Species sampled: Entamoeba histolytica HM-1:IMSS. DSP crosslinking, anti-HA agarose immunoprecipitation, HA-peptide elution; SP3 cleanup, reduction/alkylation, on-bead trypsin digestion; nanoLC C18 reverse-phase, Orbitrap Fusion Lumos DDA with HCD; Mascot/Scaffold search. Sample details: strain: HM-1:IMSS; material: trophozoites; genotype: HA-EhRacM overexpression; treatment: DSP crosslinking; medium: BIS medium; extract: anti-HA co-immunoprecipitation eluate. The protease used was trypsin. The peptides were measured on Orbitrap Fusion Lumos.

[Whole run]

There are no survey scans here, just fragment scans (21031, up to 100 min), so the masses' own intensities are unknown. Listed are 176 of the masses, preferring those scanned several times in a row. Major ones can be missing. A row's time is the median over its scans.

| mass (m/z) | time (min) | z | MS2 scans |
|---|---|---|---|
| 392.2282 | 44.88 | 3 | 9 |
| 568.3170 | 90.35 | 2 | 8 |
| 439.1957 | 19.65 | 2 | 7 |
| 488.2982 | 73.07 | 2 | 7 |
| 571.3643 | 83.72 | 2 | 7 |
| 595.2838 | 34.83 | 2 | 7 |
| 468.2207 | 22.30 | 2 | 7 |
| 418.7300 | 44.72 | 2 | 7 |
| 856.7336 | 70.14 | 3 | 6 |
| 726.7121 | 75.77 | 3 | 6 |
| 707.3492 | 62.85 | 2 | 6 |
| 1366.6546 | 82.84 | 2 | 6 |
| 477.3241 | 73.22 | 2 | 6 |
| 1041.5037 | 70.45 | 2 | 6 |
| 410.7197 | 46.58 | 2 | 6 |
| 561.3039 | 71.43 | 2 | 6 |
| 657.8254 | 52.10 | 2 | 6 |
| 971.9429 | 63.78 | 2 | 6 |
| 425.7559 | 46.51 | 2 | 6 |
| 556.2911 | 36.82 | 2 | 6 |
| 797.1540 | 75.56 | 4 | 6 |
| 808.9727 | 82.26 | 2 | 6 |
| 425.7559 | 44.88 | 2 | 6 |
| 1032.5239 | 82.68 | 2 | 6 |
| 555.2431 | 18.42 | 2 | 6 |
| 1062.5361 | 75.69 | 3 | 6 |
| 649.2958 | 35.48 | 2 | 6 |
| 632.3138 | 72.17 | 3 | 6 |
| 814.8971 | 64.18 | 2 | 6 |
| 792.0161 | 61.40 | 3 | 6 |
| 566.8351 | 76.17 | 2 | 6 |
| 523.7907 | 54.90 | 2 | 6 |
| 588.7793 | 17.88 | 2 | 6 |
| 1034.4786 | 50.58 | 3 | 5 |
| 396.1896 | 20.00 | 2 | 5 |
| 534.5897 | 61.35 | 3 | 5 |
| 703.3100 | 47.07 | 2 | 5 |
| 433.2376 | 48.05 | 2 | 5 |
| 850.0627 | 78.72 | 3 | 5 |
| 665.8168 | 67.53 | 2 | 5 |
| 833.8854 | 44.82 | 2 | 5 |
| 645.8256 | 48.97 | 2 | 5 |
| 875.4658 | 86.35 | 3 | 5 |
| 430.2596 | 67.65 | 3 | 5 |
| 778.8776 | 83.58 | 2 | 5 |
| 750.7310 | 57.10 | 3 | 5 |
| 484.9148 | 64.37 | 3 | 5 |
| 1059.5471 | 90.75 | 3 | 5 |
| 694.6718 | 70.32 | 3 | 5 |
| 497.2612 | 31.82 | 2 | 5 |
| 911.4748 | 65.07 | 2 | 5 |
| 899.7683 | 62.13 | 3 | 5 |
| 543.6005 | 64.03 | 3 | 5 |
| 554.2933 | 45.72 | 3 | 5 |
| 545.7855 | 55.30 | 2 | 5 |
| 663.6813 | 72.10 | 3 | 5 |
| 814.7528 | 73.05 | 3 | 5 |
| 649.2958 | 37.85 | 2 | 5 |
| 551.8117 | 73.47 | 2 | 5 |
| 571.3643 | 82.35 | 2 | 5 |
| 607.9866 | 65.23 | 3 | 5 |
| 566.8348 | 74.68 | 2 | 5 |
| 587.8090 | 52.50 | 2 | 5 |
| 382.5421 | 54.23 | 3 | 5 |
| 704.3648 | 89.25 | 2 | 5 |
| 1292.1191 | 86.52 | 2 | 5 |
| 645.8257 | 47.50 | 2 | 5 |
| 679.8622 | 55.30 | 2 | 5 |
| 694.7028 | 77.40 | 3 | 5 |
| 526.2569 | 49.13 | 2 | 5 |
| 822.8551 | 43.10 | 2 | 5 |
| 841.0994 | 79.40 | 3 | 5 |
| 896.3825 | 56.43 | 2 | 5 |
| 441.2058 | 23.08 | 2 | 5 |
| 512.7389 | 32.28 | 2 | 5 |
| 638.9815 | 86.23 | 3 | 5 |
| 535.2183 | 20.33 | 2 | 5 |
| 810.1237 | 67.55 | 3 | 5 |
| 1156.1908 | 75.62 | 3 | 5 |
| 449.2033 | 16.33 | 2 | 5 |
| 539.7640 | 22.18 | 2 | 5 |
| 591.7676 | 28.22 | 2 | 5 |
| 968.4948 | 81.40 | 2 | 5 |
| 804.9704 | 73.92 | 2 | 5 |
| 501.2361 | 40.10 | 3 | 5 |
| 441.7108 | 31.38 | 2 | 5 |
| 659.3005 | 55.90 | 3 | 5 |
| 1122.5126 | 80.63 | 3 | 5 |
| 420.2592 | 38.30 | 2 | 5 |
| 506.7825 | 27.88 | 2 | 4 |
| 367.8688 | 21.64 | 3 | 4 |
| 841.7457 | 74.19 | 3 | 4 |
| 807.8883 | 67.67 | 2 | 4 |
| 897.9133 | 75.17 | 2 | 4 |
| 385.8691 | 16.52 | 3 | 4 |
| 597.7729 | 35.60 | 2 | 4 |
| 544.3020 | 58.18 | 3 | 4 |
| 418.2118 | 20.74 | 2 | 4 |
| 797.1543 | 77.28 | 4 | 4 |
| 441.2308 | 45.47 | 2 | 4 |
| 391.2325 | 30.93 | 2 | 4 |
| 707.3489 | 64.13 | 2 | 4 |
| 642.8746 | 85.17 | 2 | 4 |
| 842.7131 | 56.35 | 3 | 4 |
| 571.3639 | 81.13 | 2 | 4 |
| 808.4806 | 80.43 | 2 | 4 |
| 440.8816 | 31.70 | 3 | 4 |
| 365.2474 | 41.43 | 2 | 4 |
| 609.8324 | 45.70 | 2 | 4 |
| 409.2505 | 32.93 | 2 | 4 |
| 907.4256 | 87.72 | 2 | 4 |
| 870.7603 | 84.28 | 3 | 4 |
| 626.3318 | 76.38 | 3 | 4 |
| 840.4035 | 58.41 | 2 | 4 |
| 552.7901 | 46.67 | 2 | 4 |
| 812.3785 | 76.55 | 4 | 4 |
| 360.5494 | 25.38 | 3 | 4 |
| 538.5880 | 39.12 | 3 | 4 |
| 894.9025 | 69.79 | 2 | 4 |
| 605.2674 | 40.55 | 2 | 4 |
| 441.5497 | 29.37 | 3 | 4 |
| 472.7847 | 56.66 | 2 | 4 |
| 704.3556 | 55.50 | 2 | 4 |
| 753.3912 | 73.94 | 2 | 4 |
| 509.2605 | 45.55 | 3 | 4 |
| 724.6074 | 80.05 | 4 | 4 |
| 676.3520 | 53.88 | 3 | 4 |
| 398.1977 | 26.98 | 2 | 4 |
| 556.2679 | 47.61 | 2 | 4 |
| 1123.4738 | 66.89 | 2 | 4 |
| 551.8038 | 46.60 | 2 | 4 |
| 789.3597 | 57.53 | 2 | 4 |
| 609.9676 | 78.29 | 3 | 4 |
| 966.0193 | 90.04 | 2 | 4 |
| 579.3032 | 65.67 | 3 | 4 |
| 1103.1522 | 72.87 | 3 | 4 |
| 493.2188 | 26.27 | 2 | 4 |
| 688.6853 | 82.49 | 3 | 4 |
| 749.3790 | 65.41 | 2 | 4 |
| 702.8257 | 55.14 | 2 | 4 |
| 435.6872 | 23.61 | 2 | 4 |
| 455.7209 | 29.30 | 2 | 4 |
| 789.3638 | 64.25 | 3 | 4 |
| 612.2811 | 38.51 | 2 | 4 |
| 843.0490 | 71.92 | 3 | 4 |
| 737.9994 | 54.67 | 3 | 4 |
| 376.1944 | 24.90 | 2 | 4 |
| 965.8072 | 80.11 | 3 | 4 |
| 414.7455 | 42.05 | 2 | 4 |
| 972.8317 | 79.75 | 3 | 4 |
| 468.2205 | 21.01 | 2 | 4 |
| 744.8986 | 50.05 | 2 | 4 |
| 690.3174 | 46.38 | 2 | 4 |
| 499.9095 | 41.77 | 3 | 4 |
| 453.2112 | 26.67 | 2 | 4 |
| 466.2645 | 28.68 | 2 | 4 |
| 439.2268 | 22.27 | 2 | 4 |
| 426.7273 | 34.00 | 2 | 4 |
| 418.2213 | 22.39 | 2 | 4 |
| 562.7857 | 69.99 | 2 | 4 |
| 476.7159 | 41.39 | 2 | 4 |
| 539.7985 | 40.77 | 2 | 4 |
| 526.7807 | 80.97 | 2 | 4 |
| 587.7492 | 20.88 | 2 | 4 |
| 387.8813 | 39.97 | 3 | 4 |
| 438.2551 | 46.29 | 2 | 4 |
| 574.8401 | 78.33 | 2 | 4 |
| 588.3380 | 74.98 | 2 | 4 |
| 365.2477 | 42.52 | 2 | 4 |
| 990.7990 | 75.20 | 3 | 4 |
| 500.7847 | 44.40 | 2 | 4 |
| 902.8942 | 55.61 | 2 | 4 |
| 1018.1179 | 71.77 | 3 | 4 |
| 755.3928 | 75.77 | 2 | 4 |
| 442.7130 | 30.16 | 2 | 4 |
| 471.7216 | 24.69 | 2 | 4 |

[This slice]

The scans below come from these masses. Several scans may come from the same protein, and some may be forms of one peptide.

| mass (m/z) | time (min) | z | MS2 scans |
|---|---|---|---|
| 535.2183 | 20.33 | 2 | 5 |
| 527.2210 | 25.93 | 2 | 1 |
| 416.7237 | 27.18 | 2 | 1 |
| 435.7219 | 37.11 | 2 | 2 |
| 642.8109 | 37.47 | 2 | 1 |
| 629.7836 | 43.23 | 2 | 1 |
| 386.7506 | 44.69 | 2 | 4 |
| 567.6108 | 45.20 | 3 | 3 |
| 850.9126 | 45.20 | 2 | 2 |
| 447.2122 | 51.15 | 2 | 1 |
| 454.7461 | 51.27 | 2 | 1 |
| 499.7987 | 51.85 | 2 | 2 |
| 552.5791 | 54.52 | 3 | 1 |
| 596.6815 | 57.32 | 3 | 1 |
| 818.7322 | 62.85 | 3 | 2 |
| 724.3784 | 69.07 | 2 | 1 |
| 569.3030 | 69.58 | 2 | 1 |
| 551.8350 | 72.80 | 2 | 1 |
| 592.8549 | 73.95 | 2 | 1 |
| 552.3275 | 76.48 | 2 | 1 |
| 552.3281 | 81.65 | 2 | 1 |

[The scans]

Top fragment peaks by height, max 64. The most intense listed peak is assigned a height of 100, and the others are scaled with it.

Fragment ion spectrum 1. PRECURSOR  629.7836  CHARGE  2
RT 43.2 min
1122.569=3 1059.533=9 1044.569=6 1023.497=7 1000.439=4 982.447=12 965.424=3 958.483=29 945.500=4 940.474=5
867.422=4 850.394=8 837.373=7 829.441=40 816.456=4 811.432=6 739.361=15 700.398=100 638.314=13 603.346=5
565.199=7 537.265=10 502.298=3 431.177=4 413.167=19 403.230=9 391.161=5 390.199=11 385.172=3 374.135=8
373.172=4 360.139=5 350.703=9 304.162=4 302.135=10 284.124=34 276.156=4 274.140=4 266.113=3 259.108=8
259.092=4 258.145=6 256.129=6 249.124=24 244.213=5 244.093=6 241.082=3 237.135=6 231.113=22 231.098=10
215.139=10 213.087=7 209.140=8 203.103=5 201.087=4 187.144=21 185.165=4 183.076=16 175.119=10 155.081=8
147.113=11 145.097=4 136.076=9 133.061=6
Marked peaks:
| m/z | ion |
|---|---|
| 249.124 | a(2) |
| 739.361 | y(6) |
| 638.314 | y(5) |
| 982.447 | y(8) |
| 147.113 | y(1) |
| 390.199 | y(3) |
| 537.265 | y(4) |
| 374.135 | b(3)-H2O |
| 850.394 | y(7)-NH3 |
| 259.108 | b(2)-H2O |
| 258.145 | y(2)-H2O |
| 391.161 | FDQ internal |
| 276.156 | y(2) |
| 867.422 | y(7) |
| 373.172 | y(3)-NH3 |
| 965.424 | y(8)-NH3 |
What it could be:
  EFDQTTFNEK - 99%
Source protein: ADP-ribosylation factor, putative (EHI_194500, A0A8U0WPG3)

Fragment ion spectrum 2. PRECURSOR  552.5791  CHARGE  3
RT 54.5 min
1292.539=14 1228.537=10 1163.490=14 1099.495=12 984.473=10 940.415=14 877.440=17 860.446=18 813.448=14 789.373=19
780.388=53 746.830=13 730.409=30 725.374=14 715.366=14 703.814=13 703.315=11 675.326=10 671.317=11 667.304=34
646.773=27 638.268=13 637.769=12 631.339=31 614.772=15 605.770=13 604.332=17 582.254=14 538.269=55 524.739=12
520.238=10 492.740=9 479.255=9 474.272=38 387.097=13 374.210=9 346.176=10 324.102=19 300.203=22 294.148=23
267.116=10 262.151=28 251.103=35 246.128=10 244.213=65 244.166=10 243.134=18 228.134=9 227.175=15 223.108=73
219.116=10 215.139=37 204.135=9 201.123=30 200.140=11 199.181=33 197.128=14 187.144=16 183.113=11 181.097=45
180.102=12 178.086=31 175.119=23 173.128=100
Marked peaks:
| m/z | ion |
|---|---|
| 223.108 | a(2) |
| 538.269 | y(4) |
| 474.272 | y(4)-CH4SO |
| 251.103 | b(2) |
| 646.773 | y(10)++ |
| 294.148 | y(2) |
| 789.373 | y(6) |
| 614.772 | y(10)-CH4SO++ |
| 1163.490 | y(9) |
| 582.254 | y(9)++ |
| 725.374 | y(6)-CH4SO |
| 1292.539 | y(10) |
| 703.814 | y(11)++ M+1 |
| 638.268 | y(10)-H2O++ M+1 |
| 746.830 | y(12)++ |
| 524.739 | y(8)++ |
| 1099.495 | y(9)-CH4SO |
| 637.769 | y(10)-H2O++ |
| 703.315 | y(11)++ |
| 671.317 | y(11)-CH4SO++ |
| 675.326 | y(5) |
| 984.473 | y(8)-CH4SO |
| 346.176 | b(3)-H2O |
| 1228.537 | y(10)-CH4SO |
| 492.740 | y(8)-CH4SO++ |
What it could be:
  YSIEDC[+57.0215]VNHPFM[+15.9949]K - 99%
Source protein: non-specific serine/threonine protein kinase (EHI_011510, C4M9I7)

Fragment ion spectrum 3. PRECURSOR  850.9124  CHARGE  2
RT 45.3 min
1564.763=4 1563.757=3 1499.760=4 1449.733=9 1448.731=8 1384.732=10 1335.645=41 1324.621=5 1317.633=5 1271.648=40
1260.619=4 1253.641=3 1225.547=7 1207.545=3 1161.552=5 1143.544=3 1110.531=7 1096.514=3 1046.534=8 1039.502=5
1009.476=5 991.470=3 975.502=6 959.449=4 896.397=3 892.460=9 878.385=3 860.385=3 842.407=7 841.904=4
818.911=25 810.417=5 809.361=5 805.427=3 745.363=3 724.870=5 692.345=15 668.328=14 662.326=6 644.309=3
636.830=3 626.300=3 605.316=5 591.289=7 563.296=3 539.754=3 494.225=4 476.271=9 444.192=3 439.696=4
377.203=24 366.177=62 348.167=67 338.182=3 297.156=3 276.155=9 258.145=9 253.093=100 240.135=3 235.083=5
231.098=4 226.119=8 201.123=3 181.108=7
Marked peaks:
| m/z | ion |
|---|---|
| 253.093 | b(2) |
| 348.167 | b(3)-H2O |
| 366.177 | b(3) |
| 1335.645 | y(12) |
| 1271.648 | y(12)-CH4SO |
| 818.911 | p-CH4SO++ |
| 377.203 | y(3) |
| 692.345 | y(6) |
| 668.328 | y(12)++ |
| 1384.732 | y(13)-CH4SO |
| 276.155 | y(2) |
| 476.271 | y(4) |
| 892.460 | y(8) |
| 258.145 | y(2)-H2O |
| 1449.733 | y(13) M+1 |
| 1448.731 | y(13) |
| 1046.534 | y(10)-CH4SO |
| 226.119 | PQ internal |
| 591.289 | b(5) |
| 842.407 | p-H2O++ M+1 |
| 1110.531 | y(10) |
| 1225.547 | b(11) |
| 662.326 | b(6) |
| 975.502 | y(9)-CH4SO |
| 1324.621 | b(12) |
| 605.316 | y(5) |
| 1009.476 | b(9) |
| 1317.633 | y(12)-H2O |
| 724.870 | y(13)++ |
| 809.361 | b(7) |
| 235.083 | b(2)-H2O |
| 1039.502 | y(9) |
| 1161.552 | b(11)-CH4SO |
| 439.696 | b(8)-H2O++ |
| 841.904 | p-H2O++ |
| 231.098 | TE internal |
| 1499.760 | y(14)-CH4SO |
| 1260.619 | b(12)-CH4SO |
| 1564.763 | y(14) M+1 |
| 896.397 | b(8) |
| 297.156 | PQA internal |
| 444.192 | PQAM[+15.9949] internal |
| 878.385 | b(8)-H2O |
| 1207.545 | b(11)-H2O |
| 1563.757 | y(14) |
| 338.182 | a(3) |
| 745.363 | b(7)-CH4SO |
| 539.754 | b(10)-H2O++ |
| 805.427 | y(7) |
| 991.470 | b(9)-H2O |
| 1096.514 | b(10) |
| 644.309 | b(6)-H2O |
| 563.296 | a(5) |
| 201.123 | SI internal |
What it could be:
  HDLPQAM[+15.9949]SISEVTEK - 99%
Source protein: ADP-ribosylation factor (EHI_073470, C4LXL1)

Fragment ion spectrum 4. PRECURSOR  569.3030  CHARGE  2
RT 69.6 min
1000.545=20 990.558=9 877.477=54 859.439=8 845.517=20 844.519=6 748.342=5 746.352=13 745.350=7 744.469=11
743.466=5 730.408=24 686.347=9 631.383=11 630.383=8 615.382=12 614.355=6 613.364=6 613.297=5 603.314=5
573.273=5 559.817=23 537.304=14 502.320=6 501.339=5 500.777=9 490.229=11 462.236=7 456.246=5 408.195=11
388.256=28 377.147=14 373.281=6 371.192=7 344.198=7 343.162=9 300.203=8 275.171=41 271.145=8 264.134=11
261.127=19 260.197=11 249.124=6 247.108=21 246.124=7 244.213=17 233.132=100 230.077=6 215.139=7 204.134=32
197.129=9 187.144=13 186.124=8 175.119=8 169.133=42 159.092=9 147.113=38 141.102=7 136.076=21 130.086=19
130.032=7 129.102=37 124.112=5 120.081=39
Marked peaks:
| m/z | ion |
|---|---|
| 233.132 | a(2) |
| 877.477 | y(8) |
| 275.171 | y(3) |
| 120.081 | imm. F |
| 147.113 | y(1) |
| 129.102 | y(1)-H2O |
| 204.134 | y(2) |
| 388.256 | y(4) |
| 730.408 | y(7) |
| 130.086 | y(1)-NH3 |
| 261.127 | b(2) |
| 377.147 | FDN internal |
| 537.304 | p-CH4SO++ |
| 615.382 | y(6) |
| 408.195 | b(3) |
| 490.229 | LFDN internal |
| 343.162 | DNI internal |
| 686.347 | b(6)-CH4SO |
| 990.558 | y(9) |
| 197.129 | b(2)-CH4SO |
| 186.124 | y(2)-H2O |
| 344.198 | b(3)-CH4SO |
| 230.077 | DN internal |
| 456.246 | DNIL internal |
| 501.339 | y(5) |
What it could be:
  M[+15.9949]LFDNILAGK - 99%
Source protein: non-specific serine/threonine protein kinase (EHI_011510, C4M9I7)
Probably co-isolated: QYTLQELLK [z=2] - y(2) 260.197, y(3) 373.281, y(4) 502.320, y(5) 630.383, y(6) 743.466, y(7) 844.519

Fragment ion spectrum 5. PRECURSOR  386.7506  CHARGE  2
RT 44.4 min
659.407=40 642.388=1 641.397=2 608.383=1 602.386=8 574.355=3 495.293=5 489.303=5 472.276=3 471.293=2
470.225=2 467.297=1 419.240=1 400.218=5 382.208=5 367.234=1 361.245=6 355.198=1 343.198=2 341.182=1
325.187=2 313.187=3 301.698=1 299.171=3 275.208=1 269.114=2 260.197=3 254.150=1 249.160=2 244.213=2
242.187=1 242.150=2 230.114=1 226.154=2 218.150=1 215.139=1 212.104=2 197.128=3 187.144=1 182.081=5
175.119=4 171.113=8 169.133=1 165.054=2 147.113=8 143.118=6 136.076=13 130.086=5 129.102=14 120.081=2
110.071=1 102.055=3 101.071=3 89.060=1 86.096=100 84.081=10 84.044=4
Marked peaks:
| m/z | ion |
|---|---|
| 86.096 | imm. L/I |
| 659.407 | y(6) |
| 129.102 | y(1)-H2O |
| 84.081 | imm. K-NH3 |
| 171.113 | b(2) |
| 147.113 | y(1) |
| 602.386 | y(5) |
| 143.118 | a(2) |
| 361.245 | y(3) |
| 130.086 | y(1)-NH3 |
| 495.293 | b(5)-H2O |
| 489.303 | y(4) |
| 400.218 | GLQT internal |
| 84.044 | imm. Q-NH3 |
| 472.276 | y(4)-NH3 |
| 299.171 | GLQ internal |
| 197.128 | TI-H2O internal |
| 101.071 | imm. Q |
| 260.197 | y(2) |
| 641.397 | y(6)-H2O |
| 212.104 | QT-H2O internal |
| 242.150 | LQ internal |
| 471.293 | y(4)-H2O |
| 325.187 | LQT-H2O internal |
| 343.198 | LQT internal |
| 187.144 | TI-CO internal |
| 242.187 | y(2)-H2O |
| 642.388 | y(6)-NH3 |
| 230.114 | QT internal |
| 215.139 | TI internal |
| 301.698 | y(5)++ |
What it could be:
  LGLQTIK - 99%
Source protein: ADP-ribosylation factor (EHI_073470, C4LXL1)

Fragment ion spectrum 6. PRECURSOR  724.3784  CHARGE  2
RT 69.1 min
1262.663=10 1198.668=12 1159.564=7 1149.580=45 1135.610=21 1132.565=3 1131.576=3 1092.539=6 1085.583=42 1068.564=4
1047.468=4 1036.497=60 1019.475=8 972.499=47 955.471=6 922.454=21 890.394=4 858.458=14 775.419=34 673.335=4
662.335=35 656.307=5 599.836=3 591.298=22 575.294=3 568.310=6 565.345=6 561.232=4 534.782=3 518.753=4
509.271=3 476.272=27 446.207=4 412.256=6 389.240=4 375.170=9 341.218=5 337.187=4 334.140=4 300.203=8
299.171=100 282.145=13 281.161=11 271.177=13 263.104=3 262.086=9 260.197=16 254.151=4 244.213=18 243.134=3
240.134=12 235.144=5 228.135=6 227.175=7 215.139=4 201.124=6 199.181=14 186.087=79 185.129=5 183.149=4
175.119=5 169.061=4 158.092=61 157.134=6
Marked peaks:
| m/z | ion |
|---|---|
| 299.171 | b(3) |
| 186.087 | b(2) |
| 158.092 | a(2) |
| 1036.497 | y(9) |
| 972.499 | y(9)-CH4SO |
| 1149.580 | y(10) |
| 1085.583 | y(10)-CH4SO |
| 662.335 | y(6) |
| 775.419 | y(7) |
| 476.272 | y(4) |
| 591.298 | y(5) |
| 922.454 | y(8) |
| 260.197 | y(2) |
| 858.458 | y(8)-CH4SO |
| 199.181 | LL-CO internal |
| 271.177 | a(3) |
| 282.145 | b(3)-NH3 |
| 1198.668 | y(11)-CH4SO |
| 281.161 | b(3)-H2O |
| 1262.663 | y(11) |
| 262.086 | NM[+15.9949] internal |
| 375.170 | LNM[+15.9949] internal |
| 1019.475 | y(9)-NH3 |
| 227.175 | LL internal |
| 412.256 | b(4) |
| 157.134 | AL-CO internal |
| 228.135 | LN internal |
| 185.129 | AL internal |
| 656.307 | b(6)-NH3 |
| 341.218 | LLN internal |
| 169.061 | b(2)-NH3 |
| 518.753 | y(9)++ |
| 389.240 | y(3) |
| 215.139 | EL-CO internal |
| 446.207 | NM[+15.9949]LA internal |
| 673.335 | b(6) |
| 1132.565 | y(10)-NH3 |
| 1131.576 | y(10)-H2O |
| 243.134 | EL internal |
| 509.271 | b(5)-NH3 |
| 575.294 | y(10)++ |
What it could be:
  NALLNM[+15.9949]LADSELK - 99%
Source protein: ADP-ribosylation factor, putative (EHI_194500, A0A8U0WPG3)

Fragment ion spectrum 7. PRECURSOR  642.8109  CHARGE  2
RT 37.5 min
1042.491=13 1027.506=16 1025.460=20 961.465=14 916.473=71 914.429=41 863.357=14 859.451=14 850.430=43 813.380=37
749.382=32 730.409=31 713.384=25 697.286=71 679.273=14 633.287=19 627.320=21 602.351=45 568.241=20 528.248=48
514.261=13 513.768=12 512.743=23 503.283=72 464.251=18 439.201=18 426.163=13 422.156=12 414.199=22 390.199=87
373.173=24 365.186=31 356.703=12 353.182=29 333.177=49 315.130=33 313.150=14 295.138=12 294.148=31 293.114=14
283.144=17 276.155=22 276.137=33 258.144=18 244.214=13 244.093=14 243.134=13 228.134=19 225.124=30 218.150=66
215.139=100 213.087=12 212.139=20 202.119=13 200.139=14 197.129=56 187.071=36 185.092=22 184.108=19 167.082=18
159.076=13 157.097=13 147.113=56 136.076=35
Marked peaks:
| m/z | ion |
|---|---|
| 215.139 | a(2) |
| 147.113 | y(1) |
| 528.248 | y(4) |
| 850.430 | y(8)-CH4SO |
| 914.429 | y(8) |
| 813.380 | y(7) |
| 136.076 | imm. Y |
| 749.382 | y(7)-CH4SO |
| 365.186 | y(3) |
| 294.148 | y(2) |
| 225.124 | b(2)-H2O |
| 353.182 | b(3)-H2O |
| 512.743 | y(9)-H2O++ |
| 627.320 | y(5) |
| 1025.460 | y(9)-NH3 |
| 464.251 | y(4)-CH4SO |
| 1042.491 | y(9) |
| 243.134 | b(2) |
What it could be:
  EIQTGEVYAM[+15.9949]K - 99%
Source protein: non-specific serine/threonine protein kinase (EHI_011510, C4M9I7)
Probably co-isolated: M[+15.9949]KYEEPSQGEQVINEK [z=3] - b(2) 276.137, y(2) 276.155, y(3) 390.199, b(3) 439.201, y(4) 503.283, b(4) 568.241, y(5) 602.351, b(5) 697.286, y(6) 730.409, y(7) 859.451, y(8) 916.473

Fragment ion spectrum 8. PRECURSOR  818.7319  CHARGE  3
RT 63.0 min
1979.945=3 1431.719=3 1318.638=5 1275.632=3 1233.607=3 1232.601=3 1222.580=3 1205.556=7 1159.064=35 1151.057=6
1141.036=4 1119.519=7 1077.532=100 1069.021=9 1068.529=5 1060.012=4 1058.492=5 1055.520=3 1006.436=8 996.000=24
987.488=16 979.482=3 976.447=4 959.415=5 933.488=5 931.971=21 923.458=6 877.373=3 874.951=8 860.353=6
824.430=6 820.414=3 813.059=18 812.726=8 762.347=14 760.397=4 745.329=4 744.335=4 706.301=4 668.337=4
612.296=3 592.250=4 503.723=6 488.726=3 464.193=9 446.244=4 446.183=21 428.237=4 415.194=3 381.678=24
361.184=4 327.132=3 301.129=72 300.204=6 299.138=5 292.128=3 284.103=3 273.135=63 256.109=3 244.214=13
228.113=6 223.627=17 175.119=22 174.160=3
Marked peaks:
| m/z | ion |
|---|---|
| 1077.532 | y(18)++ |
| 301.129 | b(2) |
| 273.135 | a(2) |
| 1159.064 | y(19)++ |
| 381.678 | y(6)++ |
| 996.000 | y(17)++ |
| 175.119 | y(1) |
| 931.971 | y(16)++ |
| 446.183 | b(3)-H2O |
| 813.059 | p-NH3+++ |
| 223.627 | y(3)++ |
| 987.488 | y(17)-NH3++ |
| 762.347 | y(6) |
| 464.193 | b(3) |
| 1069.021 | y(18)-NH3++ |
| 1006.436 | b(8) |
| 874.951 | y(15)++ |
| 812.726 | p-H2O+++ |
| 1119.519 | b(9) |
| 1205.556 | y(10)-NH3 |
| 860.353 | y(7)-NH3 |
| 503.723 | b(8)++ |
| 824.430 | y(14)++ |
| 923.458 | y(16)-NH3++ |
| 1318.638 | y(11)-NH3 |
| 959.415 | y(8)-NH3 |
| 299.138 | YY-CO internal |
| 1058.492 | y(9)-NH3 |
| 1068.529 | y(18)-H2O++ |
| 760.397 | y(13)++ |
| 592.250 | b(4) |
| 744.335 | y(6)-H2O |
| 446.244 | y(3) |
| 428.237 | y(3)-H2O |
| 976.447 | y(8) |
| 668.337 | y(11)++ |
| 745.329 | y(6)-NH3 |
| 706.301 | b(5) |
| 1233.607 | b(10) M+1 |
| 1232.601 | b(10) |
| 877.373 | y(7) |
| 1222.580 | y(10) |
| 1431.719 | y(12)-NH3 |
| 488.726 | y(8)++ |
| 292.128 | YQ internal |
| 415.194 | NTQA internal |
| 327.132 | YY internal |
What it could be:
  HYYQNTQAIIFVVDSNDRDR - 99%
Source protein: ADP-ribosylation factor (EHI_073470, C4LXL1)

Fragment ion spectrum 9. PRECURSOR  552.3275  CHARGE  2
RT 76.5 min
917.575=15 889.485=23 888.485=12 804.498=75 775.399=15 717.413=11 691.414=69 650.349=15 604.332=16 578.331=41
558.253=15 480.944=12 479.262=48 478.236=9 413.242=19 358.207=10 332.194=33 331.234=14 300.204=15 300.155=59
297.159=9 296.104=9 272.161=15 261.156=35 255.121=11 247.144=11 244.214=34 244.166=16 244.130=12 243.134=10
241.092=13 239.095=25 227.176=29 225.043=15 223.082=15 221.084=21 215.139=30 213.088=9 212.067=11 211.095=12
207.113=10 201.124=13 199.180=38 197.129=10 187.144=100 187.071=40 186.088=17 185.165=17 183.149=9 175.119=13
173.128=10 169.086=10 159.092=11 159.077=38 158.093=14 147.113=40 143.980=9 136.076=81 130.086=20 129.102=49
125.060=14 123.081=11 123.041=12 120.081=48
Marked peaks:
| m/z | ion |
|---|---|
| 804.498 | y(7) |
| 691.414 | y(6) |
| 300.155 | b(3) |
| 129.102 | y(1)-H2O |
| 120.081 | imm. F |
| 479.262 | y(4) |
| 578.331 | y(5) |
| 147.113 | y(1) |
| 187.071 | b(2) |
| 159.077 | a(2) |
| 199.180 | IL-CO internal |
| 261.156 | y(2) |
| 332.194 | y(3) |
| 227.176 | IL internal |
| 130.086 | y(1)-NH3 |
| 413.242 | b(4) |
| 186.088 | AN internal |
| 272.161 | a(3) |
| 917.575 | y(8) |
| 158.093 | AN-CO internal |
| 244.130 | y(2)-NH3 |
| 247.144 | VF internal |
What it could be:
  N[+0.9840]AILLVFANK - 98%
Source protein: ADP-ribosylation factor (EHI_073470, C4LXL1)

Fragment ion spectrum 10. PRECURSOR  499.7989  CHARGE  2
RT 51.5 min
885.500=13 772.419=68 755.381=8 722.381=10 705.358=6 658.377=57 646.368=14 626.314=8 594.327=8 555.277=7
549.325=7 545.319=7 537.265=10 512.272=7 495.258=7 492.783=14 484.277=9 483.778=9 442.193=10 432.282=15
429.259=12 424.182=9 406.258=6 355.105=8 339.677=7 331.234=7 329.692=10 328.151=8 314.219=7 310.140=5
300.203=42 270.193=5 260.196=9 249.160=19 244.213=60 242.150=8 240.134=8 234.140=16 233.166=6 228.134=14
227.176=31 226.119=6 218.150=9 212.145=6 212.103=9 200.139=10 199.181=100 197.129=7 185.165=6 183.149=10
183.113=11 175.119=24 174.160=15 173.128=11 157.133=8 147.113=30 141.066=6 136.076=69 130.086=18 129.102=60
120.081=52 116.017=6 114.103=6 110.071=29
Marked peaks:
| m/z | ion |
|---|---|
| 199.181 | a(2) |
| 772.419 | y(7) |
| 129.102 | y(1)-H2O |
| 658.377 | y(6) |
| 227.176 | b(2) |
| 147.113 | y(1) |
| 130.086 | y(1)-NH3 |
| 432.282 | y(4) |
| 885.500 | y(8) |
| 442.193 | NPET internal |
| 200.139 | y(2)-H2O |
| 329.692 | y(6)++ |
| 218.150 | y(2) |
| 328.151 | PET internal |
| 512.272 | PETLA internal |
| 331.234 | y(3) |
| 310.140 | PET-H2O internal |
What it could be:
  IINPETLAK - 99%
Source protein: non-specific serine/threonine protein kinase (EHI_011510, C4M9I7)

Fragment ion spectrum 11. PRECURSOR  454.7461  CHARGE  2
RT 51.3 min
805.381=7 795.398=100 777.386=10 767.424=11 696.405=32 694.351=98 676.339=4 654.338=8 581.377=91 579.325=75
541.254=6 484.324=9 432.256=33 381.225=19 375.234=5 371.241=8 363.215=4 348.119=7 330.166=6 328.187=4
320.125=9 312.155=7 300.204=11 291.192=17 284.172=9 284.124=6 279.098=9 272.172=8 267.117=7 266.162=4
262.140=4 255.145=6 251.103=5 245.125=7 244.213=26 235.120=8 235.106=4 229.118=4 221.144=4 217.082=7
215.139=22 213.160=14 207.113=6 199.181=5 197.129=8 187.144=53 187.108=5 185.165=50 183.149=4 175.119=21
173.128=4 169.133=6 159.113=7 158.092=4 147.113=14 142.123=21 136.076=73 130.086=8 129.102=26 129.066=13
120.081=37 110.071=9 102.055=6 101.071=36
Marked peaks:
| m/z | ion |
|---|---|
| 795.398 | y(7) |
| 694.351 | y(6) |
| 579.325 | y(5) |
| 187.144 | a(2) |
| 120.081 | imm. F |
| 432.256 | y(4) |
| 215.139 | b(2) |
| 175.119 | y(1) |
| 777.386 | y(7)-H2O |
| 320.125 | DFG internal |
| 197.129 | b(2)-H2O |
| 217.082 | TD internal |
| 312.155 | b(3)-H2O |
| 245.125 | y(2)-NH3 |
| 330.166 | b(3) |
| 375.234 | y(3) |
| 676.339 | y(6)-H2O |
| 158.092 | y(1)-NH3 |
What it could be:
  ITDFGLSR - 98%
Source protein: non-specific serine/threonine protein kinase (EHI_011510, C4M9I7)
Probably co-isolated: GAYDSVLLC[+57.0215]PHK [z=3] - b(2) 129.066, y(1) 147.113, y(2) 284.172, y(3) 381.225, y(4) 541.254, y(5) 654.338, y(6) 767.424

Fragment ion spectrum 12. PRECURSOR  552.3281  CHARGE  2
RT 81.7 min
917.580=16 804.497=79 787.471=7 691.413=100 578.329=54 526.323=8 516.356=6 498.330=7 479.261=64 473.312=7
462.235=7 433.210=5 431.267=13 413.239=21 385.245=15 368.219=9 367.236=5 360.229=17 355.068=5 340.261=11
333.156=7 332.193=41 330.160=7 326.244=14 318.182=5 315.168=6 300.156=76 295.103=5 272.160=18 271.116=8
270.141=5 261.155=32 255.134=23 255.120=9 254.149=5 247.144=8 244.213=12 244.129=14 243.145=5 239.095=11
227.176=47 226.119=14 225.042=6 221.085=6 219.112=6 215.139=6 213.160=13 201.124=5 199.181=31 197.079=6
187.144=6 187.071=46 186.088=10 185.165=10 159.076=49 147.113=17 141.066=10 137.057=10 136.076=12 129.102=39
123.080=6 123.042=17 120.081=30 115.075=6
The same precursor as scan 9, but 5 min later. The peaks in common include scan 9's y(1), y(2), y(3), y(4), y(5), y(6), y(7) and y(8).
Marked peaks:
| m/z | ion |
|---|---|
| 691.413 | y(6) |
| 804.497 | y(7) |
| 300.156 | b(3) |
| 479.261 | y(4) |
| 578.329 | y(5) |
| 159.076 | a(2) |
| 227.176 | IL internal |
| 187.071 | b(2) |
| 332.193 | y(3) |
| 129.102 | y(1)-H2O |
| 261.155 | y(2) |
| 199.181 | IL-CO internal |
| 120.081 | imm. F |
| 413.239 | b(4) |
| 272.160 | a(3) |
| 147.113 | y(1) |
| 360.229 | LVF internal |
| 917.580 | y(8) |
| 385.245 | a(4) |
| 244.129 | y(2)-NH3 |
| 326.244 | LLV internal |
| 431.267 | LVFA internal |
| 213.160 | LV internal |
| 340.261 | ILL internal |
| 185.165 | LV-CO internal |
| 186.088 | AN internal |
| 247.144 | VF internal |
| 526.323 | b(5) |
| 498.330 | a(5) |
| 462.235 | y(4)-NH3 |
| 333.156 | FAN internal |
| 787.471 | y(7)-NH3 |
| 473.312 | LLVF internal |
| 219.112 | FA internal |
| 315.168 | y(3)-NH3 |
| 243.145 | y(2)-H2O |
| 318.182 | VFA internal |
What it could be:
  N[+0.9840]AILLVFANK - 98%
Source protein: ADP-ribosylation factor (EHI_073470, C4LXL1)

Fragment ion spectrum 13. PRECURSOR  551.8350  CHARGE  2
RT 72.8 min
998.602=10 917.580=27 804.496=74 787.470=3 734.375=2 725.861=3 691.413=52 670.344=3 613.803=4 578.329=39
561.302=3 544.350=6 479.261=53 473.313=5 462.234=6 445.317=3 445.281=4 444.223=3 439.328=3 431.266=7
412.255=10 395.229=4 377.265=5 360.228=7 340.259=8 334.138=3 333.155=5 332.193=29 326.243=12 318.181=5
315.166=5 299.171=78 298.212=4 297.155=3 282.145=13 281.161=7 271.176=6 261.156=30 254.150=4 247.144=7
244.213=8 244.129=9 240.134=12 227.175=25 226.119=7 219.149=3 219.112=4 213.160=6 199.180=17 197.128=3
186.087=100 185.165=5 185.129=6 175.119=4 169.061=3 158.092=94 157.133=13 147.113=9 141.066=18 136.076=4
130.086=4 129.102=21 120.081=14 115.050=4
Relative to scan 9, the neutral mass is about 0.98 Da lighter. Shared peaks include scan 9's y(1), y(2), y(3), y(4), y(5), y(6), y(7) and y(8). Moved by the same mass: scan 9's b(2) to 186.087, b(3) to 299.171, b(4) to 412.255.
Marked peaks:
| m/z | ion |
|---|---|
| 186.087 | b(2) |
| 158.092 | a(2) |
| 299.171 | b(3) |
| 804.496 | y(7) |
| 479.261 | y(4) |
| 691.413 | y(6) |
| 578.329 | y(5) |
| 261.156 | y(2) |
| 332.193 | y(3) |
| 917.580 | y(8) |
| 227.175 | IL internal |
| 129.102 | y(1)-H2O |
| 199.180 | IL-CO internal |
| 120.081 | imm. F |
| 282.145 | b(3)-NH3 |
| 157.133 | AI-CO internal |
| 326.243 | LLV internal |
| 412.255 | b(4) |
| 244.129 | y(2)-NH3 |
| 147.113 | y(1) |
| 340.259 | ILL internal |
| 360.228 | LVF internal |
| 281.161 | b(3)-H2O |
| 431.266 | LVFA internal |
| 247.144 | VF internal |
| 185.129 | AI internal |
| 271.176 | a(3) |
| 213.160 | LV internal |
| 462.234 | y(4)-NH3 |
| 473.313 | LLVF internal |
| 315.166 | y(3)-NH3 |
| 318.181 | VFA internal |
| 333.155 | FAN internal |
| 185.165 | LV-CO internal |
| 395.229 | b(4)-NH3 |
| 219.112 | FA internal |
| 298.212 | AIL internal |
| 130.086 | y(1)-NH3 |
| 439.328 | ILLV internal |
| 169.061 | b(2)-NH3 |
| 219.149 | VF-CO internal |
| 787.470 | y(7)-NH3 |
| 561.302 | y(5)-NH3 |
What it could be:
  NAILLVFANK - 99%
Source protein: ADP-ribosylation factor (EHI_073470, C4LXL1)

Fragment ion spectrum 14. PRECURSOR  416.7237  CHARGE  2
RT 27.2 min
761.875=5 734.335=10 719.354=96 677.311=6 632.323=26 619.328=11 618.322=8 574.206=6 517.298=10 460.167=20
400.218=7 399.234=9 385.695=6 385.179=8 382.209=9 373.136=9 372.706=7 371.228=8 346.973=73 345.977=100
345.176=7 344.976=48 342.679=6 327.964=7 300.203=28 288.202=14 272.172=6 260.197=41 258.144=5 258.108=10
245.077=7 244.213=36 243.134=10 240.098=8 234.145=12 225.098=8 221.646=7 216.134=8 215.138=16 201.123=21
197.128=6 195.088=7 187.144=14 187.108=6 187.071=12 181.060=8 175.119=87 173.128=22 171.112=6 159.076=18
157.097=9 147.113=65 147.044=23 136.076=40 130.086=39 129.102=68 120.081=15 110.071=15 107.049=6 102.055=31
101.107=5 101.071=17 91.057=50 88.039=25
Marked peaks:
| m/z | ion |
|---|---|
| 719.354 | y(6) |
| 129.102 | y(1)-H2O |
| 147.113 | y(1) |
| 260.197 | y(2) |
| 130.086 | y(1)-NH3 |
| 102.055 | imm. E |
| 632.323 | y(5) |
| 88.039 | imm. D |
| 173.128 | a(2) |
| 201.123 | b(2) |
| 460.167 | SDEQ internal |
| 101.071 | imm. Q |
| 517.298 | y(4) |
| 373.136 | DEQ internal |
| 371.228 | y(3)-NH3 |
| 101.107 | imm. K |
What it could be:
  ISDEQLK - 99%
Source protein: non-specific serine/threonine protein kinase (EHI_011510, C4M9I7)

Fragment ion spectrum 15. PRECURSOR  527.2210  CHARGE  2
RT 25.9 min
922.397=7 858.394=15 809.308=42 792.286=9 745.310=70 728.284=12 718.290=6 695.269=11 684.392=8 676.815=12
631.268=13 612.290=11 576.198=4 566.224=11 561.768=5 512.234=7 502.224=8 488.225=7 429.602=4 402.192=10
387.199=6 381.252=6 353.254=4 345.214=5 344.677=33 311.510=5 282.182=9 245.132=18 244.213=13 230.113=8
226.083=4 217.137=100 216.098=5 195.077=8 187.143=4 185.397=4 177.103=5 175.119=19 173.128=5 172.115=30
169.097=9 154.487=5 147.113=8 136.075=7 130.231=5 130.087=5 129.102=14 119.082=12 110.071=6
Marked peaks:
| m/z | ion |
|---|---|
| 217.137 | a(2) |
| 745.310 | y(6)-CH4SO |
| 809.308 | y(6) |
| 175.119 | y(1) |
| 245.132 | b(2) |
| 858.394 | y(7)-CH4SO |
| 631.268 | y(5)-CH4SO |
| 566.224 | y(4) |
| 695.269 | y(5) |
| 792.286 | y(6)-NH3 |
| 502.224 | y(4)-CH4SO |
| 922.397 | y(7) |
| 488.225 | b(4) |
| 387.199 | y(3)-CH4SO |
What it could be:
  MLNEDEM[+15.9949]R - 99%
Source protein: ADP-ribosylation factor (EHI_073470, C4LXL1)

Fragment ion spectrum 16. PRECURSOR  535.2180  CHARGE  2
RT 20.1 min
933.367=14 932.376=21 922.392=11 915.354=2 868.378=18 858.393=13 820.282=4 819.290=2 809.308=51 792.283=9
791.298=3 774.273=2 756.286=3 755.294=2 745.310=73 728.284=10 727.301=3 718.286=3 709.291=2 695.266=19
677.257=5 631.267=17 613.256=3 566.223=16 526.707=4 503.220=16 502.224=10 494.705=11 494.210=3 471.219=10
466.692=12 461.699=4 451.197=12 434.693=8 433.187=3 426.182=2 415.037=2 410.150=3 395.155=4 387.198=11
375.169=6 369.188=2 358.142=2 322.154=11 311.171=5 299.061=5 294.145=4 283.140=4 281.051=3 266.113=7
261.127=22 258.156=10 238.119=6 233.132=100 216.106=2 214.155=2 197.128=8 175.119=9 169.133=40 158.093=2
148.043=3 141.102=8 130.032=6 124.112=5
Compared with scan 15, this peptide measures about 15.99 Da heavier. Recurring here: that scan's y(1), y(4), y(5), y(6) and y(7). Moved by the same mass: that scan's b(2) to 261.127.
Marked peaks:
| m/z | ion |
|---|---|
| 233.132 | a(2) |
| 745.310 | y(6)-CH4SO |
| 809.308 | y(6) |
| 261.127 | b(2) |
| 695.266 | y(5) |
| 631.267 | y(5)-CH4SO |
| 503.220 | p-CH4SO++ |
| 566.223 | y(4) |
| 858.393 | y(7)-CH4SO |
| 451.197 | y(3) |
| 387.198 | y(3)-CH4SO |
| 322.154 | y(2) |
| 922.392 | y(7) |
| 258.156 | y(2)-CH4SO |
| 502.224 | y(4)-CH4SO |
| 175.119 | y(1) |
| 792.283 | y(6)-NH3 |
| 197.128 | b(2)-CH4SO |
| 375.169 | b(3) |
| 311.171 | b(3)-CH4SO |
| 677.257 | y(5)-H2O |
| 526.707 | p-NH3++ |
| 461.699 | y(7)++ |
| 433.187 | y(3)-H2O |
| 791.298 | y(6)-H2O |
| 358.142 | b(3)-NH3 |
| 158.093 | y(1)-NH3 |
What it could be:
  M[+15.9949]LNEDEM[+15.9949]R - 99%
Source protein: ADP-ribosylation factor (EHI_073470, C4LXL1)

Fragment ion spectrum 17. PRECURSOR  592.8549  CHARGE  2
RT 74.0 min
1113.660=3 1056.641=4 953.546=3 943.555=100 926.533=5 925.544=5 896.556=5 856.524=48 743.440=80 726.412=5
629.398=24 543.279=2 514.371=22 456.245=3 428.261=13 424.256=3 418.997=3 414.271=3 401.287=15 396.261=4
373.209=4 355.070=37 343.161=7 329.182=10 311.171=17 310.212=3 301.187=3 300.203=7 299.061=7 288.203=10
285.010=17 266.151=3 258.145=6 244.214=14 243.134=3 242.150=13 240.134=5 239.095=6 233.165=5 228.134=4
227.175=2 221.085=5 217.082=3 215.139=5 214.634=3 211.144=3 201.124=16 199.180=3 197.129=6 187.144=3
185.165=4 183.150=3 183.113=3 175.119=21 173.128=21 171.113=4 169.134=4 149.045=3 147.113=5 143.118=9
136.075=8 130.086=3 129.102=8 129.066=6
Marked peaks:
| m/z | ion |
|---|---|
| 943.555 | y(8) |
| 743.440 | y(6) |
| 856.524 | y(7) |
| 629.398 | y(5) |
| 514.371 | y(4) |
| 175.119 | y(1) |
| 173.128 | LS-CO internal |
| 311.171 | b(4)-H2O |
| 201.124 | LS internal |
| 401.287 | y(3) |
| 242.150 | b(3) |
| 329.182 | b(4) |
| 288.203 | y(2) |
| 143.118 | GL-CO internal |
| 343.161 | LND internal |
| 129.066 | b(2) |
| 258.145 | GLS internal |
| 726.412 | y(6)-NH3 |
| 926.533 | y(8)-NH3 |
| 925.544 | y(8)-H2O |
| 240.134 | GLS-H2O internal |
| 171.113 | GL internal |
| 228.134 | LN internal |
| 1056.641 | y(9) |
| 183.113 | LS-H2O internal |
| 456.245 | LNDI internal |
| 199.180 | II-CO internal |
| 1113.660 | y(10) |
| 424.256 | b(5)-H2O |
| 301.187 | a(4) |
| 227.175 | II internal |
What it could be:
  AGLSLNDIIIR - 99%
Source protein: Replication factor C familiy protein (EHI_099850, C4M6G5)

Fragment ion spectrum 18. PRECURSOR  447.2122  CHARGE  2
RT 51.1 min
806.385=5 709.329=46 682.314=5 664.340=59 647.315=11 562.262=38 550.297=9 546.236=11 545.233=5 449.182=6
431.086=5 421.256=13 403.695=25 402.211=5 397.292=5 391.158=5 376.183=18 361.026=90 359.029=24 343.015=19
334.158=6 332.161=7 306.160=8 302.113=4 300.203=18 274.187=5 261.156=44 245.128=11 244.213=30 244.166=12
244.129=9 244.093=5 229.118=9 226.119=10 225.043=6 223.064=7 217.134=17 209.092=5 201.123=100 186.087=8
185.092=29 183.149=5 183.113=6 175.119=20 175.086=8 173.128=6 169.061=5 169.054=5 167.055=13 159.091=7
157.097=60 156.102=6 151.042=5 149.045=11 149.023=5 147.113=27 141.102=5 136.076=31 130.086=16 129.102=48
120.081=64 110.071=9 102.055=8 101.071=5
Marked peaks:
| m/z | ion |
|---|---|
| 120.081 | imm. F |
| 157.097 | a(2) |
| 129.102 | y(1)-H2O |
| 709.329 | y(5) |
| 261.156 | y(2) |
| 562.262 | y(4) |
| 185.092 | b(2) |
| 147.113 | y(1) |
| 403.695 | y(6)++ |
| 376.183 | y(3) |
| 130.086 | y(1)-NH3 |
| 546.236 | PFWD internal |
| 244.129 | y(2)-NH3 |
| 332.161 | b(3) |
| 159.091 | imm. W |
| 449.182 | FWD internal |
| 806.385 | y(6) |
| 545.233 | y(4)-NH3 |
What it could be:
  SPFWDNK - 99%
Source protein: non-specific serine/threonine protein kinase (EHI_011510, C4M9I7)

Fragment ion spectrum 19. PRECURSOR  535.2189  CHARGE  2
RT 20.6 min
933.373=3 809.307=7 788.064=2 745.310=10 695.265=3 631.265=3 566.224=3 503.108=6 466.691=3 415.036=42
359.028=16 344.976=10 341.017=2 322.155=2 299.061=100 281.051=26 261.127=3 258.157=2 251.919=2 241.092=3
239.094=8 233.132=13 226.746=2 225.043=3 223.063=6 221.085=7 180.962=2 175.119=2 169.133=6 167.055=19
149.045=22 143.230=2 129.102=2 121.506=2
The same precursor as scan 16. Recurring here: scan 16's b(2), y(1), y(2), y(4), y(5) and y(6).
Marked peaks:
| m/z | ion |
|---|---|
| 233.132 | a(2) |
| 745.310 | y(6)-CH4SO |
| 809.307 | y(6) |
| 695.265 | y(5) |
| 631.265 | y(5)-CH4SO |
| 261.127 | b(2) |
| 566.224 | y(4) |
| 175.119 | y(1) |
| 258.157 | y(2)-CH4SO |
| 322.155 | y(2) |
What it could be:
  M[+15.9949]LNEDEM[+15.9949]R - 90%
Source protein: ADP-ribosylation factor (EHI_073470, C4LXL1)

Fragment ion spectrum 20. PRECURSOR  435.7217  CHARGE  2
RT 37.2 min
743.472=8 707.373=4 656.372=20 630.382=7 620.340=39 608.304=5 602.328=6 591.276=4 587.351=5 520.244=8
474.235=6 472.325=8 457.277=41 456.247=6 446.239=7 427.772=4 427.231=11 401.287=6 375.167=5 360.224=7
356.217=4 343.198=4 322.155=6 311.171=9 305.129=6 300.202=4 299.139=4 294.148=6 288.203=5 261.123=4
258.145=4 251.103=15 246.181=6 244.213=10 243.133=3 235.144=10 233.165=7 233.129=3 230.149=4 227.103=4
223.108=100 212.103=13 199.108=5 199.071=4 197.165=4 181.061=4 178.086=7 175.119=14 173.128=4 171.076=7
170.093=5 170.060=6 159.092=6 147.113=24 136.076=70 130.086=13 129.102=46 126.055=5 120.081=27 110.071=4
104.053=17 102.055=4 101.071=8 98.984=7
Marked peaks:
| m/z | ion |
|---|---|
| 223.108 | a(2) |
| 136.076 | imm. Y |
| 129.102 | y(1)-H2O |
| 457.277 | y(4) |
| 620.340 | y(5) |
| 147.113 | y(1) |
| 251.103 | b(2) |
| 130.086 | y(1)-NH3 |
| 212.103 | PN internal |
| 311.171 | PNV internal |
| 360.224 | y(3) |
| 474.235 | YPNV internal |
| 246.181 | y(2) |
| 375.167 | YPN internal |
| 261.123 | YP internal |
| 343.198 | y(3)-NH3 |
| 233.129 | YP-CO internal |
What it could be:
  SYYPNVK - 99%
Source protein: ADP-ribosylation factor, putative (EHI_194500, A0A8U0WPG3)

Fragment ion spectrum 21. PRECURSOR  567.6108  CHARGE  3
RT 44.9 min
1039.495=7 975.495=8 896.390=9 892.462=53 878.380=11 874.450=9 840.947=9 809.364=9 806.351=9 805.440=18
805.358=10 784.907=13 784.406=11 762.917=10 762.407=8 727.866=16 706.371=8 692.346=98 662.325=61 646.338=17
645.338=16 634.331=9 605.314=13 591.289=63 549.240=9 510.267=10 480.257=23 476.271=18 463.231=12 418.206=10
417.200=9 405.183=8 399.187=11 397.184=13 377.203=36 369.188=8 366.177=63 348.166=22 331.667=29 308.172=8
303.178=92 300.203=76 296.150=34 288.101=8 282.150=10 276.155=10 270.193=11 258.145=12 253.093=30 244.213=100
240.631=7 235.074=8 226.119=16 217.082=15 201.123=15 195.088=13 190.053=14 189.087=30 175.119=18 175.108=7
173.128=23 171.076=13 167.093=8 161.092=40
The same neutral mass as scan 3, in a different charge state and at about the same time. The peaks in common include scan 3's b(8), y(2), y(3), y(4), y(5), y(6), y(8) and y(9).
Marked peaks:
| m/z | ion |
|---|---|
| 692.346 | y(6) |
| 366.177 | b(3) |
| 591.289 | b(5) |
| 662.325 | b(6) |
| 892.462 | y(8) |
| 377.203 | y(3) |
| 296.150 | b(5)++ |
| 253.093 | b(2) |
| 189.087 | SE-CO internal |
| 331.667 | b(6)++ |
| 173.128 | SI-CO internal |
| 348.166 | b(3)-H2O |
| 476.271 | y(4) |
| 226.119 | PQ internal |
| 201.123 | SI internal |
| 217.082 | SE internal |
| 605.314 | y(5) |
| 463.231 | b(4) |
| 258.145 | y(2)-H2O |
| 878.380 | b(8)-H2O |
| 276.155 | y(2) |
| 809.364 | b(7) |
| 874.450 | y(8)-H2O |
| 896.390 | b(8) |
| 634.331 | a(6) |
| 417.200 | SISE internal |
| 235.074 | M[+15.9949]S internal |
| 405.183 | b(7)++ |
| 975.495 | y(9)-CH4SO |
| 1039.495 | y(9) |
What it could be:
  HDLPQAM[+15.9949]SISEVTEK - 99%
Source protein: ADP-ribosylation factor (EHI_073470, C4LXL1)

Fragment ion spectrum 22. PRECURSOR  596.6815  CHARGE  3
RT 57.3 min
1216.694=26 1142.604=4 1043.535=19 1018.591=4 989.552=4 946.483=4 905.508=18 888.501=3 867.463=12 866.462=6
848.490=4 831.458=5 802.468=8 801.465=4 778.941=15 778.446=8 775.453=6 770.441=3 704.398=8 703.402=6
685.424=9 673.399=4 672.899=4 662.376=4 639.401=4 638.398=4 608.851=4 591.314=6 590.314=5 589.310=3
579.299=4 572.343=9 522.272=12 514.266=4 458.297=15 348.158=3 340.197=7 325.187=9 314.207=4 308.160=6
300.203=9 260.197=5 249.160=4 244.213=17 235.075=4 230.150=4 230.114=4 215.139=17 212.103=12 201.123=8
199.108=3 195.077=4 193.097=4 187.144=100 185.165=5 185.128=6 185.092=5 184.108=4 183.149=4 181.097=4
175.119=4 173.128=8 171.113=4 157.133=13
Marked peaks:
| m/z | ion |
|---|---|
| 187.144 | a(2) |
| 1216.694 | b(11) |
| 905.508 | y(8) |
| 215.139 | b(2) |
| 458.297 | y(4) |
| 778.941 | y(14)-NH3++ |
| 212.103 | NP internal |
| 685.424 | y(6) |
| 572.343 | b(5) |
| 325.187 | b(3)-H2O |
| 778.446 | y(14)-H2O++ |
| 260.197 | y(2) |
| 831.458 | y(7)-NH3 |
| 230.150 | TK internal |
| 181.097 | PT-H2O internal |
| 848.490 | y(7) |
| 184.108 | NP-CO internal |
| 673.399 | y(12)++ M+1 |
| 171.113 | IG internal |
| 230.114 | QT internal |
| 608.851 | b(11)++ |
| 672.899 | y(12)++ |
| 1018.591 | y(9) |
| 770.441 | b(7) |
| 199.108 | PT internal |
What it could be:
  TIQTKPTIGYLNPTLK - 99%
Source protein: ADP-ribosylation factor, putative (EHI_194500, A0A8U0WPG3)

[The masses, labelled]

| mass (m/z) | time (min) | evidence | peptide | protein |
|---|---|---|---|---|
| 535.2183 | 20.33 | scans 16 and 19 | M[+15.9949]LNEDEM[+15.9949]R | ADP-ribosylation factor (C4LXL1) |
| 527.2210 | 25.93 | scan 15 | MLNEDEM[+15.9949]R | ADP-ribosylation factor (C4LXL1) |
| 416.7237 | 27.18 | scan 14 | ISDEQLK | non-specific serine/threonine protein kinase (C4M9I7) |
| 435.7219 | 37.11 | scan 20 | SYYPNVK | ADP-ribosylation factor, putative (A0A8U0WPG3) |
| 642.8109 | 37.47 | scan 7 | EIQTGEVYAM[+15.9949]K | non-specific serine/threonine protein kinase (C4M9I7) |
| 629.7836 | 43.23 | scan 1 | EFDQTTFNEK | ADP-ribosylation factor, putative (A0A8U0WPG3) |
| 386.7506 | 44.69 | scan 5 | LGLQTIK | ADP-ribosylation factor (C4LXL1) |
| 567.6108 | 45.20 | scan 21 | HDLPQAM[+15.9949]SISEVTEK | ADP-ribosylation factor (C4LXL1) |
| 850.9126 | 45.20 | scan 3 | HDLPQAM[+15.9949]SISEVTEK | ADP-ribosylation factor (C4LXL1) |
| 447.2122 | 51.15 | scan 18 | SPFWDNK | non-specific serine/threonine protein kinase (C4M9I7) |
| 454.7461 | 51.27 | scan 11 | ITDFGLSR | non-specific serine/threonine protein kinase (C4M9I7) |
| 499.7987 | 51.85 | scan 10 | IINPETLAK | non-specific serine/threonine protein kinase (C4M9I7) |
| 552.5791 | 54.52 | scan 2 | YSIEDC[+57.0215]VNHPFM[+15.9949]K | non-specific serine/threonine protein kinase (C4M9I7) |
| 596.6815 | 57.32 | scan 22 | TIQTKPTIGYLNPTLK | ADP-ribosylation factor, putative (A0A8U0WPG3) |
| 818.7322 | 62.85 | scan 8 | HYYQNTQAIIFVVDSNDRDR | ADP-ribosylation factor (C4LXL1) |
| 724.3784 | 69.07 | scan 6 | NALLNM[+15.9949]LADSELK | ADP-ribosylation factor, putative (A0A8U0WPG3) |
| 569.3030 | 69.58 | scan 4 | M[+15.9949]LFDNILAGK | non-specific serine/threonine protein kinase (C4M9I7) |
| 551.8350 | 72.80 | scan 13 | NAILLVFANK | ADP-ribosylation factor (C4LXL1) |
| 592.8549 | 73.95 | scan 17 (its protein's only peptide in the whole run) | AGLSLNDIIIR | Replication factor C familiy protein (C4M6G5) (rests on one peptide) |
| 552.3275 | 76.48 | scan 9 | N[+0.9840]AILLVFANK | ADP-ribosylation factor (C4LXL1) |
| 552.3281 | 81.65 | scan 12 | N[+0.9840]AILLVFANK | ADP-ribosylation factor (C4LXL1) |

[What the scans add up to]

- Scans 1, 6, 20 and 22: 4 peptides of ADP-ribosylation factor, putative (EHI_194500, A0A8U0WPG3). These scans cover residues 39-54, 77-83, 102-114 and 129-138 of its 179 residues.
- Scans 2, 4, 7, 10, 11, 14 and 18: 7 peptides of non-specific serine/threonine protein kinase (EHI_011510, C4M9I7). These scans cover residues 143-153, 266-282, 335-344, 349-355, 375-387 and 390-396 of its 424 residues.
- Scans 3, 5, 8, 9, 12, 13, 15, 16, 19 and 21: 5 peptides of ADP-ribosylation factor (EHI_073470, C4LXL1). These scans cover residues 76-95 and 106-145 of its 174 residues.